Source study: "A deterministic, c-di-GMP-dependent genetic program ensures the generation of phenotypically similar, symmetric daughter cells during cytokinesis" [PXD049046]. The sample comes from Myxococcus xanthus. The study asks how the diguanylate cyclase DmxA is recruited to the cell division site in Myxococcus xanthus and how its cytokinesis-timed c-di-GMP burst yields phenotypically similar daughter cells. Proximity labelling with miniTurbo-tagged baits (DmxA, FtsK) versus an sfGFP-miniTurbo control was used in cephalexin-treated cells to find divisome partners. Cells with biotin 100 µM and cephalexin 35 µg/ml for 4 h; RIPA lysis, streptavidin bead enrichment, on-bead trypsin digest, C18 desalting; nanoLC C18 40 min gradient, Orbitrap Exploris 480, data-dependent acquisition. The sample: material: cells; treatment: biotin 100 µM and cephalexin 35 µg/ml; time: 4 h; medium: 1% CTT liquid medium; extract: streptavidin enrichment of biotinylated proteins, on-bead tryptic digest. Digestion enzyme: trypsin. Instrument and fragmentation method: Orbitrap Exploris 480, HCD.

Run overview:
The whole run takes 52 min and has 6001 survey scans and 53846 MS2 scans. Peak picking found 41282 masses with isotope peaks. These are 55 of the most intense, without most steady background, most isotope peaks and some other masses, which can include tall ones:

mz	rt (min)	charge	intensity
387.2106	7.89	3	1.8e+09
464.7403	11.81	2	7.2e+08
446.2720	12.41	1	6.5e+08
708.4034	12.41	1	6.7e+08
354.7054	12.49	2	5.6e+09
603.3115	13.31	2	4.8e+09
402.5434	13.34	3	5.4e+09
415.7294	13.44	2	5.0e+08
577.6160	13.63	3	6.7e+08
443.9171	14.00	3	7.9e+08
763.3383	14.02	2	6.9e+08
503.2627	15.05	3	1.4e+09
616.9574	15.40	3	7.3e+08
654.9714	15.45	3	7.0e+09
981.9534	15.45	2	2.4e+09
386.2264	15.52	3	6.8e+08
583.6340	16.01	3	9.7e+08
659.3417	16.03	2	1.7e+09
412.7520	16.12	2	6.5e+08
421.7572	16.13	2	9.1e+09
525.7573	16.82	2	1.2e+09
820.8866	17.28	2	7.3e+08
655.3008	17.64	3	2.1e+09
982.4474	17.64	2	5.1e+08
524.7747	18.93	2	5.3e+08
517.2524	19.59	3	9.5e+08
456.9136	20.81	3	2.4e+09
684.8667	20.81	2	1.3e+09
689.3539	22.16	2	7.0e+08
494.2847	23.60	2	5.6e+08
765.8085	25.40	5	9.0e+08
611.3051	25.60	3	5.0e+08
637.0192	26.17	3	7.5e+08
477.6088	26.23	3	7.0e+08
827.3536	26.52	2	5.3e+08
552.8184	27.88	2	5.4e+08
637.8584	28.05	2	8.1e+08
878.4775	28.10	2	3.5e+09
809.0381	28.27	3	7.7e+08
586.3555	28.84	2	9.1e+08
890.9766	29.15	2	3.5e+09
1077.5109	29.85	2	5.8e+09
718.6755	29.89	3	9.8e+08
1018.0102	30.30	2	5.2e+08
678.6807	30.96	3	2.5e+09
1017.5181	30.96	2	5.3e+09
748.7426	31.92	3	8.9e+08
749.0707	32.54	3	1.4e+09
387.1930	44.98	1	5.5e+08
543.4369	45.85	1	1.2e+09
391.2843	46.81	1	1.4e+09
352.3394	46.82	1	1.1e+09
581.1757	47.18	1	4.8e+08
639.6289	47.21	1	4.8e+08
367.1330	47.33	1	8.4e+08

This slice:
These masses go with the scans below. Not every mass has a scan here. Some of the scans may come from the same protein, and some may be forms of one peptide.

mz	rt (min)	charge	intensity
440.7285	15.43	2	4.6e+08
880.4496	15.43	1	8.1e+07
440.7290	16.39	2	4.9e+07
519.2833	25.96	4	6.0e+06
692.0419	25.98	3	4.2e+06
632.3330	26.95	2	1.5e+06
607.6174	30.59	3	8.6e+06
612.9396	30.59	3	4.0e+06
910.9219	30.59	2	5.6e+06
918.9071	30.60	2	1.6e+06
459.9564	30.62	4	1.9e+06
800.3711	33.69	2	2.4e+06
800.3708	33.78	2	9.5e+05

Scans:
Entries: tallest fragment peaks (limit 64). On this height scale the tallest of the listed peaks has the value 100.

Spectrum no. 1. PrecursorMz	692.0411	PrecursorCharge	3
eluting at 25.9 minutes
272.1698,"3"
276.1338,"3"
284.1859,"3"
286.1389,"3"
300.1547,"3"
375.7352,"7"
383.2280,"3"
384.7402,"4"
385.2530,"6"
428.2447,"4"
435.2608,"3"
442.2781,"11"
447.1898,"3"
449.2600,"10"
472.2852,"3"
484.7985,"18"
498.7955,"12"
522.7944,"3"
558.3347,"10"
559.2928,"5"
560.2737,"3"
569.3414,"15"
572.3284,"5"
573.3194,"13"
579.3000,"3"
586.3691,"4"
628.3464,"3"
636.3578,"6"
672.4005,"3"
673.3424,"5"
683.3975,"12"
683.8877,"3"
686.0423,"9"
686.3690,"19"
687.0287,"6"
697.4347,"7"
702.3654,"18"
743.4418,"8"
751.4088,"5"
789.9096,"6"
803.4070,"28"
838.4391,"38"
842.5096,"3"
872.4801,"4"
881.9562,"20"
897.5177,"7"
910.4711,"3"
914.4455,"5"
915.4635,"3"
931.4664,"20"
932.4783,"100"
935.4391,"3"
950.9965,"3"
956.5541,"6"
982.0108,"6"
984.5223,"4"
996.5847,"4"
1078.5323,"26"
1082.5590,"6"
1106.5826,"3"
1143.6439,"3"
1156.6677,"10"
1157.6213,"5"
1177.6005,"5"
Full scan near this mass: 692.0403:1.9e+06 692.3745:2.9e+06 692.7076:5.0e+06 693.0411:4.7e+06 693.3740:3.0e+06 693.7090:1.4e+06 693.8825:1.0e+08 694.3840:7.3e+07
Peak labels:
m/z 385.2530: y3+
m/z 442.2781: y4+
m/z 573.3194: y5+
m/z 702.3654: y6+
m/z 803.4070: y7+
m/z 931.4664: y8+
m/z 1078.5323: y9+
m/z 1177.6005: y10+
m/z 838.4391: y15++
m/z 569.3414: b5+
m/z 697.4347: b6+
m/z 384.7402: b7++
m/z 897.5177: b8+
m/z 449.2600: b8++
m/z 996.5847: b9+
m/z 498.7955: b9++
m/z 1143.6439: b10+
m/z 572.3284: b10++
m/z 636.3578: b11++
m/z 751.4088: b13++
m/z 914.4455: y8-NH3+
m/z 375.7352: b7-H2O++
m/z 686.0423: parent-H2O+++
m/z 686.3690: parent-NH3+++
m/z 276.1338: int. FQ
m/z 300.1547: int. EAV
Proposed peptide: IREAVKAEVFQTEMGPLR
Probability: 0.99
From: diguanylate cyclase (MXAN_3705, Q1D632)

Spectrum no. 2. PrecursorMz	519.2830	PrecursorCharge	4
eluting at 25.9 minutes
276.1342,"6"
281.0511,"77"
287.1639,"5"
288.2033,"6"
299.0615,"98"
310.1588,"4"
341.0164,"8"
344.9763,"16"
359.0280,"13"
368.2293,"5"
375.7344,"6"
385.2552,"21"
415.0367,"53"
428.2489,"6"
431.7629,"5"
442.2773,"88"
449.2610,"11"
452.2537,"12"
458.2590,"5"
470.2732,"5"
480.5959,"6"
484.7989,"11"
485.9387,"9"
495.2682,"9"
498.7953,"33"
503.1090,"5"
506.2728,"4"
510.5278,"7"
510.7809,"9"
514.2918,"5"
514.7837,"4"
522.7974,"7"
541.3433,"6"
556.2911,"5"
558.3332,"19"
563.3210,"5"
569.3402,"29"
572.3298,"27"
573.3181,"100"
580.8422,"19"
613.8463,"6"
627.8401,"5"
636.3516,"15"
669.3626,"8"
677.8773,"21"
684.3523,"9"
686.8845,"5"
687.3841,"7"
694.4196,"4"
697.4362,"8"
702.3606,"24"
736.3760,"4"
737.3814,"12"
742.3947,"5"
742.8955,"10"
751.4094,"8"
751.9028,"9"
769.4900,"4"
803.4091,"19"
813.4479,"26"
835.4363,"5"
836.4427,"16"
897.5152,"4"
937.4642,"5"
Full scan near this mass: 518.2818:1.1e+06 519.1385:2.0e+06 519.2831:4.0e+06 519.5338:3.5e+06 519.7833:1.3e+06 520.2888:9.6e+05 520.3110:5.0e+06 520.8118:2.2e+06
The same neutral mass as scan 1, at another charge and at about the same time. Shared peaks include that scan's b9++, b10++, b13++, y3+, y4+, y5+, y6+ and y7+.
Peak labels:
m/z 288.2033: y2+
m/z 385.2552: y3+
m/z 442.2773: y4+
m/z 573.3181: y5+
m/z 287.1639: y5++
m/z 702.3606: y6+
m/z 803.4091: y7+
m/z 470.2732: b4+
m/z 569.3402: b5+
m/z 697.4362: b6+
m/z 897.5152: b8+
m/z 449.2610: b8++
m/z 498.7953: b9++
m/z 572.3298: b10++
m/z 686.8845: b12++
m/z 458.2590: b12+++
m/z 751.4094: b13++
m/z 368.2293: y3-NH3+
m/z 556.2911: y5-NH3+
m/z 684.3523: y6-H2O+
m/z 375.7344: b7-H2O++
m/z 563.3210: b10-H2O++
m/z 627.8401: b11-NH3++
m/z 677.8773: b12-H2O++
m/z 742.3947: b13-H2O++
m/z 742.8955: b13-NH3++
m/z 541.3433: a5+
m/z 514.7837: parent-H2O++++
m/z 276.1342: int. FQ
m/z 428.2489: int. EAVK
m/z 687.3841: b12++ 13C
Proposed peptide: IREAVKAEVFQTEMGPLR
Probability: 0.99
From: diguanylate cyclase (MXAN_3705, Q1D632)

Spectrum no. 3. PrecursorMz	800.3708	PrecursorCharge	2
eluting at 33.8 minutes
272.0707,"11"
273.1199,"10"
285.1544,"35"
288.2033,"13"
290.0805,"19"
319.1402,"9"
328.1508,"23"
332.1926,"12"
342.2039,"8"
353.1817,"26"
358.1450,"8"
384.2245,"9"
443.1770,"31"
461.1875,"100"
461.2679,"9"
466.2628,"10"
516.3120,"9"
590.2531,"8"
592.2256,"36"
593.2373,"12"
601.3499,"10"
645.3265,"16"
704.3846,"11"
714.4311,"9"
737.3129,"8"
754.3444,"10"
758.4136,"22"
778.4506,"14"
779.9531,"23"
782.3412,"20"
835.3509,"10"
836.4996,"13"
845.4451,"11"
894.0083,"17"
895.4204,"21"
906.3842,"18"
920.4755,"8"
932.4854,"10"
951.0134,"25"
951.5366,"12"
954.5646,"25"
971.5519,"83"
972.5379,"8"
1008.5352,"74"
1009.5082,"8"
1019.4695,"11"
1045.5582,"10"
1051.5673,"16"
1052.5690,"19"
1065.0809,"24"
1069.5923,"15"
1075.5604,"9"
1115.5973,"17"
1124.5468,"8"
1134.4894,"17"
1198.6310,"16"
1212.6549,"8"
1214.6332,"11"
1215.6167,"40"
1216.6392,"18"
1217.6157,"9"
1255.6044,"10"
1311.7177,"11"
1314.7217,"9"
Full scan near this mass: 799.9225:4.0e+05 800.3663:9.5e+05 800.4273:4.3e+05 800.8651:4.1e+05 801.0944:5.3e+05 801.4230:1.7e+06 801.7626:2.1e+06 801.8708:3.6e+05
Peak labels:
m/z 461.1875: y4+
m/z 592.2256: y5+
m/z 782.3412: b7+
m/z 895.4204: b8+
m/z 443.1770: y4-H2O+
m/z 754.3444: a7+
Proposed peptide: YGGEEFVIIMPETD
Probability: 0.75
From: diguanylate cyclase (MXAN_3705, Q1D632), if the peptide is right

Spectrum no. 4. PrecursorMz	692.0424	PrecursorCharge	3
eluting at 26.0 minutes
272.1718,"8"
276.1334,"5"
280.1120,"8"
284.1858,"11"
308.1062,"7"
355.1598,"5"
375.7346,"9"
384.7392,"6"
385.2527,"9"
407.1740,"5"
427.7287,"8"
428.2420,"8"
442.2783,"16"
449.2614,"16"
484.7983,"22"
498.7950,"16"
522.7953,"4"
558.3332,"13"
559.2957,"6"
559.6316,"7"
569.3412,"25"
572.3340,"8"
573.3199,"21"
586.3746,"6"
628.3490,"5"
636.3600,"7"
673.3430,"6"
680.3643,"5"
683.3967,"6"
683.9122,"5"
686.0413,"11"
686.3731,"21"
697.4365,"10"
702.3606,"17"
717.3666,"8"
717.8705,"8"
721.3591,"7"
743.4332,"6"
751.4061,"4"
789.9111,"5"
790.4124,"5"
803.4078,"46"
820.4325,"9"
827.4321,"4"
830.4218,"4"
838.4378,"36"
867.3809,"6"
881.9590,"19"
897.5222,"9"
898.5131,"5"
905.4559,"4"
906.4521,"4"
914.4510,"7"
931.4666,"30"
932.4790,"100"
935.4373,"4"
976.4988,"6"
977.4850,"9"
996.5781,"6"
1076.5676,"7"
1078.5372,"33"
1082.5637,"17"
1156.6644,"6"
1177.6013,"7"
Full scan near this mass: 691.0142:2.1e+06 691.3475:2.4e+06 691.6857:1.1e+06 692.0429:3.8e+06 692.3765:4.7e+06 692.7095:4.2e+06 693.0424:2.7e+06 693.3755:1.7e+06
The same neutral mass as scan 2, in a different charge state and at about the same time. The peaks in common include scan 2's b9++, b10++, b13++, y3+, y4+, y5+, y6+ and y7+.
Peak labels:
m/z 385.2527: y3+
m/z 442.2783: y4+
m/z 573.3199: y5+
m/z 702.3606: y6+
m/z 803.4078: y7+
m/z 931.4666: y8+
m/z 1078.5372: y9+
m/z 1177.6013: y10+
m/z 838.4378: y15++
m/z 559.2957: y15+++
m/z 569.3412: b5+
m/z 697.4365: b6+
m/z 384.7392: b7++
m/z 897.5222: b8+
m/z 449.2614: b8++
m/z 996.5781: b9+
m/z 498.7950: b9++
m/z 572.3340: b10++
m/z 636.3600: b11++
m/z 751.4061: b13++
m/z 914.4510: y8-NH3+
m/z 375.7346: b7-H2O++
m/z 686.0413: parent-H2O+++
m/z 686.3731: parent-NH3+++
m/z 276.1334: int. FQ
m/z 559.6316: y15+++ 13C
Proposed peptide: IREAVKAEVFQTEMGPLR
Probability: 0.99
From: diguanylate cyclase (MXAN_3705, Q1D632)

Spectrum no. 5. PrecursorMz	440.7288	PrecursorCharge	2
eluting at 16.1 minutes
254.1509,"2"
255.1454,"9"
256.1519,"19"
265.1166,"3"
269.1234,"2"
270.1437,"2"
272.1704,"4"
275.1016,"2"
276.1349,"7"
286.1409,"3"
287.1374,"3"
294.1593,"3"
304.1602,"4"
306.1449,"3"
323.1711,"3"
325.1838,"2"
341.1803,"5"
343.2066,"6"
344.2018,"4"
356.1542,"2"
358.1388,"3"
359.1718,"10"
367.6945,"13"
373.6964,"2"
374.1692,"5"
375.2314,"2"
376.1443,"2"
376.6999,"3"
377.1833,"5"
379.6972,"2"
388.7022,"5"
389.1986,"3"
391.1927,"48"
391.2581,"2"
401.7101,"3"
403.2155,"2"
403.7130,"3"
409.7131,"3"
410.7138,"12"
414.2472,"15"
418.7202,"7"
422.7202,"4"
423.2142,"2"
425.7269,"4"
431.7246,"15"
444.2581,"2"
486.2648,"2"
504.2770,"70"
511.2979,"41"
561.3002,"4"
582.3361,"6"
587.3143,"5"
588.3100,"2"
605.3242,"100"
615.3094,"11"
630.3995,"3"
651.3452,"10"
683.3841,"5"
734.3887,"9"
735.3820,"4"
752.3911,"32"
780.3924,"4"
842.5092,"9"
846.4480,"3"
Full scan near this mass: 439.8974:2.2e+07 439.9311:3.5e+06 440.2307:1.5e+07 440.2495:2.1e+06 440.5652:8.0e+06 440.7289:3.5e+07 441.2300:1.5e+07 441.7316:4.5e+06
Peak labels:
m/z 304.1602: y2+
m/z 391.1927: y3+
m/z 504.2770: y4+
m/z 605.3242: y5+
m/z 752.3911: y6+
m/z 376.6999: y6++
m/z 276.1349: b3+
m/z 377.1833: b4+
m/z 287.1374: y2-NH3+
m/z 374.1692: y3-NH3+
m/z 486.2648: y4-H2O+
m/z 587.3143: y5-H2O+
m/z 294.1593: y5-H2O++
m/z 734.3887: y6-H2O+
m/z 367.6945: y6-H2O++
m/z 403.2155: y7-H2O++
m/z 359.1718: b4-H2O+
m/z 431.7246: parent-H2O++
Proposed peptide: GAFTISER
Probability: 0.99
From: diguanylate cyclase (MXAN_3705, Q1D632)

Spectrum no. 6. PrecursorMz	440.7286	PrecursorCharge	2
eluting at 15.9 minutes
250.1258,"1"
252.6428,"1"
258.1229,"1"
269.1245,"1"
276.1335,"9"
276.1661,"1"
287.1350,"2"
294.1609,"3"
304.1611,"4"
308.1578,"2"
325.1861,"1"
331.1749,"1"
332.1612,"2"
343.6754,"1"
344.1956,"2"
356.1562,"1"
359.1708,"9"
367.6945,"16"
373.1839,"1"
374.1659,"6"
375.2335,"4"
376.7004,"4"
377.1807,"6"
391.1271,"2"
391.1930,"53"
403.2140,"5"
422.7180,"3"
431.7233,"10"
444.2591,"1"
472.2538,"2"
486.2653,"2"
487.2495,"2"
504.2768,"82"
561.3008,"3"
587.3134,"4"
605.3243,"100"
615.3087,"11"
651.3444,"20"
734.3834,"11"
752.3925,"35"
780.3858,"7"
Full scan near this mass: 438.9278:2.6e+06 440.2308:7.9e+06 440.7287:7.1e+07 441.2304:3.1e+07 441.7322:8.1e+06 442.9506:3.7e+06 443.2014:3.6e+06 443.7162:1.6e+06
The same precursor as scan 5 and at about the same time. Shared peaks include scan 5's b3+, b4+, y2+, y3+, y4+, y5+, y6+ and y6++.
Peak labels:
m/z 304.1611: y2+
m/z 391.1930: y3+
m/z 504.2768: y4+
m/z 252.6428: y4++
m/z 605.3243: y5+
m/z 752.3925: y6+
m/z 376.7004: y6++
m/z 276.1335: b3+
m/z 377.1807: b4+
m/z 287.1350: y2-NH3+
m/z 373.1839: y3-H2O+
m/z 374.1659: y3-NH3+
m/z 486.2653: y4-H2O+
m/z 487.2495: y4-NH3+
m/z 587.3134: y5-H2O+
m/z 294.1609: y5-H2O++
m/z 734.3834: y6-H2O+
m/z 367.6945: y6-H2O++
m/z 403.2140: y7-H2O++
m/z 258.1229: b3-H2O+
m/z 359.1708: b4-H2O+
m/z 472.2538: b5-H2O+
m/z 431.7233: parent-H2O++
Proposed peptide: GAFTISER
Probability: 0.99
From: diguanylate cyclase (MXAN_3705, Q1D632)

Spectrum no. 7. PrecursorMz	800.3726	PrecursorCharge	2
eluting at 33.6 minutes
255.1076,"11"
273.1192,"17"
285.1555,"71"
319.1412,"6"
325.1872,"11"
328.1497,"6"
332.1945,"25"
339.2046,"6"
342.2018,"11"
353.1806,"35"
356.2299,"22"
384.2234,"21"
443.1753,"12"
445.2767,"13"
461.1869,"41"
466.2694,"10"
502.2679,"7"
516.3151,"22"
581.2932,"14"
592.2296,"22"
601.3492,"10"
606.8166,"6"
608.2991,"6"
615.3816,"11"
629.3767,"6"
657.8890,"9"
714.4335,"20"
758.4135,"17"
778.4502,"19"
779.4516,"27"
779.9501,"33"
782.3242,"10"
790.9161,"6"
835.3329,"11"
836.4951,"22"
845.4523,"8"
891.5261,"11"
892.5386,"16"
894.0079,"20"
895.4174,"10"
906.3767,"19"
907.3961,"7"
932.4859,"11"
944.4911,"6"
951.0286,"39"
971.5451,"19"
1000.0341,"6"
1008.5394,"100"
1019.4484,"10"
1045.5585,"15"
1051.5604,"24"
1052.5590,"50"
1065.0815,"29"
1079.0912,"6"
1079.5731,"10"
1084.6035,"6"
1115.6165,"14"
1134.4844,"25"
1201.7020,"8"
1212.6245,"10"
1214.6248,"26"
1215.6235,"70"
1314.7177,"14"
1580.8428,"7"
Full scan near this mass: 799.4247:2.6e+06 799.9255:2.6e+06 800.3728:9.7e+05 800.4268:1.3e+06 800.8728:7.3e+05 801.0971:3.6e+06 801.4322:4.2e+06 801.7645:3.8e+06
Peak labels:
m/z 461.1869: y4+
m/z 592.2296: y5+
m/z 782.3242: b7+
m/z 895.4174: b8+
m/z 443.1753: y4-H2O+
Proposed peptide: YGGEEFVIIMPETD
Probability: 0.70
From: diguanylate cyclase (MXAN_3705, Q1D632), if the peptide is right

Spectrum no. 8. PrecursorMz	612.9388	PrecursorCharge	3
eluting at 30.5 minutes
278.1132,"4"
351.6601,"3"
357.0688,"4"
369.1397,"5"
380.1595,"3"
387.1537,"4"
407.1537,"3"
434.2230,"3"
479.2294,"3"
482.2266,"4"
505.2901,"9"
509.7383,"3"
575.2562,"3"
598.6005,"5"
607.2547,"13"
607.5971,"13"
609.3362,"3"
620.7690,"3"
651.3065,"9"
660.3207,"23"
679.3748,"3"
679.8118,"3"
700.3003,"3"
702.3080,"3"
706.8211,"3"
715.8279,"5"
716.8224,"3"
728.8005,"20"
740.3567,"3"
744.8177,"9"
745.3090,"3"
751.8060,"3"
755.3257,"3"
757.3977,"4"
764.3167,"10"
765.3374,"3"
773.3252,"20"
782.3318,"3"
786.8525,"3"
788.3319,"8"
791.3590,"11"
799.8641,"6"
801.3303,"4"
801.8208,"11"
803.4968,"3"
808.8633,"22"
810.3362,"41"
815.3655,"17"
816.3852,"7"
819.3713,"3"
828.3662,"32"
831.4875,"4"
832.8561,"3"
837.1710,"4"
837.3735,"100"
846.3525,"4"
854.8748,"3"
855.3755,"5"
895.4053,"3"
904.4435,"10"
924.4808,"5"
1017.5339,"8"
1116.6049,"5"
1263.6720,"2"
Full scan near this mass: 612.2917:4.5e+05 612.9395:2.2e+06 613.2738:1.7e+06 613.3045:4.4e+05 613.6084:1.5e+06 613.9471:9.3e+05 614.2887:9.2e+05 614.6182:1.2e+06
Peak labels:
m/z 434.2230: y4+
m/z 660.3207: y6+
m/z 791.3590: y7+
m/z 904.4435: y8+
m/z 1017.5339: y9+
m/z 1116.6049: y10+
m/z 1263.6720: y11+
m/z 715.8279: y12++
m/z 808.8633: y14++
m/z 837.3735: y15++
m/z 278.1132: b3+
m/z 407.1537: b4+
m/z 706.8211: y12-H2O++
m/z 799.8641: y14-H2O++
m/z 828.3662: y15-H2O++
m/z 607.2547: parent-NH3+++
Proposed peptide: YGGEEFVIIMPETDAK with a calcium ion in place of two protons (+37.947 Da) (unlocalised)
Probability: 0.90
From: diguanylate cyclase (MXAN_3705, Q1D632)

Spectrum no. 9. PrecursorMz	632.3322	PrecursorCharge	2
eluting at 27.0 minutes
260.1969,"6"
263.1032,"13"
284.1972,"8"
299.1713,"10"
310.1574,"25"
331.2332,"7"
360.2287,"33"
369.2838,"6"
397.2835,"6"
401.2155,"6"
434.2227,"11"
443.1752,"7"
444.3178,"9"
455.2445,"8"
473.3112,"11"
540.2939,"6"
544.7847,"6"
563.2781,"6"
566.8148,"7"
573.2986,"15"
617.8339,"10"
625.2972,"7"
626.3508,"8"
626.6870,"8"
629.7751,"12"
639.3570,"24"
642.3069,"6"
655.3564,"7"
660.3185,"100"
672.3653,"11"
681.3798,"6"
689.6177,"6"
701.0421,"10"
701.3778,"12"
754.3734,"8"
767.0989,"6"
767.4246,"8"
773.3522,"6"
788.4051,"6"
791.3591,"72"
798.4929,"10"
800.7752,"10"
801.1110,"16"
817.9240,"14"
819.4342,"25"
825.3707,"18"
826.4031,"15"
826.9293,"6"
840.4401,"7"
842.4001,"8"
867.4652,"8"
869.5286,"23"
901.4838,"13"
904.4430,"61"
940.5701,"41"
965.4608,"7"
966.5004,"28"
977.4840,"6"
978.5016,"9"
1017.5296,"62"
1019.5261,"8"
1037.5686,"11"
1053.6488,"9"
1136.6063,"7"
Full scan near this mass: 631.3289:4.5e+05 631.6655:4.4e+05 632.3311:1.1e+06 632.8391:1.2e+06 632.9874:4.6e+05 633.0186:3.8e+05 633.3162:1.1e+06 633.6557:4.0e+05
Compared with scan 8, this peptide measures about 573.14 Da lighter. Shared peaks include that scan's y4+, y6+, y7+, y8+ and y9+.
Peak labels:
m/z 434.2227: y4+
m/z 660.3185: y6+
m/z 791.3591: y7+
m/z 904.4430: y8+
m/z 1017.5296: y9+
m/z 360.2287: b3+
m/z 473.3112: b4+
m/z 642.3069: y6-H2O+
m/z 773.3522: y7-H2O+
m/z 443.1752: int. PETD
Proposed peptide: FVIIMPETDAK
Probability: 0.90
From: diguanylate cyclase (MXAN_3705, Q1D632)

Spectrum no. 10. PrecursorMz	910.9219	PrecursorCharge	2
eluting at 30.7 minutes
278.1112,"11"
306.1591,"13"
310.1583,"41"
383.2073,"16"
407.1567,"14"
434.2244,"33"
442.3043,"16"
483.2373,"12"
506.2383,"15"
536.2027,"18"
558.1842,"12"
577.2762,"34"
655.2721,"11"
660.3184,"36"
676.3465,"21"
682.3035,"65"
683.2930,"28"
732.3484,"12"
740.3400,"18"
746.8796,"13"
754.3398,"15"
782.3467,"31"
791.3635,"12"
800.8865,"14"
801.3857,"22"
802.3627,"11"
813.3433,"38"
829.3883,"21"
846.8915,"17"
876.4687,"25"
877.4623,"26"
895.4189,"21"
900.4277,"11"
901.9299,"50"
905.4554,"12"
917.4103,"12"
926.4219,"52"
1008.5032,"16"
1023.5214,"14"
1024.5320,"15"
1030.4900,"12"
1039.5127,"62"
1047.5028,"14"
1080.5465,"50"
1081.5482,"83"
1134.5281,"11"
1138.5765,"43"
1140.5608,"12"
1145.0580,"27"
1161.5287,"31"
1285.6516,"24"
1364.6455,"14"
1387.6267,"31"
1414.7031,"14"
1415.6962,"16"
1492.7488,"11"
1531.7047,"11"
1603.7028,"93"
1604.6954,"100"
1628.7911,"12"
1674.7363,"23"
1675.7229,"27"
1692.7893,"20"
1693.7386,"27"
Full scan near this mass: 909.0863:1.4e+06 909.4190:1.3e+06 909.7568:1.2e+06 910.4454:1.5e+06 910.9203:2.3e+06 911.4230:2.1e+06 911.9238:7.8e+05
Against scan 8, the neutral mass is about 15.97 Da lighter. Shared peaks include scan 8's b3+, b4+ and y4+. Moved by the same mass, divided by the ion's charge: that scan's y14++ to 800.8865, y15++ to 829.3883.
Peak labels:
m/z 434.2244: y4+
m/z 682.3035: y6+
m/z 813.3433: y7+
m/z 926.4219: y8+
m/z 1039.5127: y9+
m/z 1138.5765: y10+
m/z 1285.6516: y11+
m/z 1414.7031: y12+
m/z 800.8865: y14++
m/z 829.3883: y15++
m/z 278.1112: b3+
m/z 407.1567: b4+
m/z 536.2027: b5+
m/z 782.3467: b7+
m/z 895.4189: b8+
m/z 1008.5032: b9+
m/z 1387.6267: b12+
m/z 1603.7028: b14+
m/z 1674.7363: b15+
m/z 754.3398: a7+
m/z 901.9299: parent-H2O++
m/z 801.3857: y14++ 13C
m/z 1415.6962: y12+ 13C
m/z 1604.6954: b14+ 13C
Proposed peptide: YGGEEFVIIMPETDAK + a sodium ion in place of a proton (+21.982 Da) (site open)
Probability: 0.90
From: diguanylate cyclase (MXAN_3705, Q1D632)

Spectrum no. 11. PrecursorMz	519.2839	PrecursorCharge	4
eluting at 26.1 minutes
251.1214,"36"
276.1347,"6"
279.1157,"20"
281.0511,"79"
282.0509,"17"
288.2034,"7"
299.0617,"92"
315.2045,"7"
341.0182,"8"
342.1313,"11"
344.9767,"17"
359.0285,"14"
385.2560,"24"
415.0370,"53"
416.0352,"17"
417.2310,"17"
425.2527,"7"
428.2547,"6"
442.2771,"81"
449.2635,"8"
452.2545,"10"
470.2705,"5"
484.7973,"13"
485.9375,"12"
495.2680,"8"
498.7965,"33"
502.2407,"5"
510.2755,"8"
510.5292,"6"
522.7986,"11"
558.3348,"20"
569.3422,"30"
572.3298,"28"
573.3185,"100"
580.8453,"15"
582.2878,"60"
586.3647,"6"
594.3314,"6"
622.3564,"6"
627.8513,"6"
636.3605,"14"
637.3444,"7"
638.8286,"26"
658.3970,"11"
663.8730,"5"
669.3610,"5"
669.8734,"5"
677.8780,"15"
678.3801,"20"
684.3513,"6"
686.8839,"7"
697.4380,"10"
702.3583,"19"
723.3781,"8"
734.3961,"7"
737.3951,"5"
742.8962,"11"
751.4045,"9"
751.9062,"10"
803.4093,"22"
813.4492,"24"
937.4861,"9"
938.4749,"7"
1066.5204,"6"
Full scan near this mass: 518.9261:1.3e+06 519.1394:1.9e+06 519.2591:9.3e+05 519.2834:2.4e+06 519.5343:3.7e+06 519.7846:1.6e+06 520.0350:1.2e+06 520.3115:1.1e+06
The same neutral mass as scan 4, in a different charge state and at about the same time. The peaks in common include that scan's b10++, b11++, b13++, y3+, y4+, y5+, y6+ and y7+.
Peak labels:
m/z 288.2034: y2+
m/z 385.2560: y3+
m/z 442.2771: y4+
m/z 573.3185: y5+
m/z 702.3583: y6+
m/z 803.4093: y7+
m/z 470.2705: b4+
m/z 569.3422: b5+
m/z 697.4380: b6+
m/z 449.2635: b8++
m/z 498.7965: b9++
m/z 572.3298: b10++
m/z 636.3605: b11++
m/z 686.8839: b12++
m/z 751.4045: b13++
m/z 425.2527: y4-NH3+
m/z 684.3513: y6-H2O+
m/z 627.8513: b11-NH3++
m/z 677.8780: b12-H2O++
m/z 742.8962: b13-NH3++
m/z 678.3801: b12-H2O++ 13C
m/z 751.9062: b13++ 13C
Proposed peptide: IREAVKAEVFQTEMGPLR
Probability: 0.99
From: diguanylate cyclase (MXAN_3705, Q1D632)

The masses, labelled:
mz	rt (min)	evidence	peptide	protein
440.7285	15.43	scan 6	GAFTISER	diguanylate cyclase (Q1D632)
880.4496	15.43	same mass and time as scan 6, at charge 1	GAFTISER	diguanylate cyclase (Q1D632)
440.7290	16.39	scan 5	GAFTISER	diguanylate cyclase (Q1D632)
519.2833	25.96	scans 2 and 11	IREAVKAEVFQTEMGPLR	diguanylate cyclase (Q1D632)
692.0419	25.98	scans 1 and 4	IREAVKAEVFQTEMGPLR	diguanylate cyclase (Q1D632)
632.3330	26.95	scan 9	FVIIMPETDAK	diguanylate cyclase (Q1D632)
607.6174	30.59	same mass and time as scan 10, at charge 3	YGGEEFVIIMPETDAK + a sodium ion in place of a proton (+21.982 Da) (site open)	diguanylate cyclase (Q1D632)
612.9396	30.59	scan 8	YGGEEFVIIMPETDAK with a calcium ion in place of two protons (+37.947 Da) (unlocalised)	diguanylate cyclase (Q1D632)
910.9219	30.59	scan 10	YGGEEFVIIMPETDAK with a sodium ion in place of a proton (+21.982 Da); the site is not settled	diguanylate cyclase (Q1D632)
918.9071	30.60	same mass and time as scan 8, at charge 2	YGGEEFVIIMPETDAK with a calcium ion in place of two protons (+37.947 Da); the site is not settled	diguanylate cyclase (Q1D632)
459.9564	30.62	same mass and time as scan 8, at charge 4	YGGEEFVIIMPETDAK and a calcium ion in place of two protons (+37.947 Da), position not fixed by the fragments	diguanylate cyclase (Q1D632)
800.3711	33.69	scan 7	YGGEEFVIIMPETD (uncertain)	diguanylate cyclase (Q1D632), if the peptide is right
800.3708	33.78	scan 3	YGGEEFVIIMPETD (uncertain)	diguanylate cyclase (Q1D632), if the peptide is right

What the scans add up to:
- Scans 1, 2, 4, 5, 6, 8, 9, 10 and 11: 4 peptides of diguanylate cyclase (MXAN_3705, Q1D632). These scans cover residues 611-652 of its 710 residues. Scans 3 and 7 may belong here too.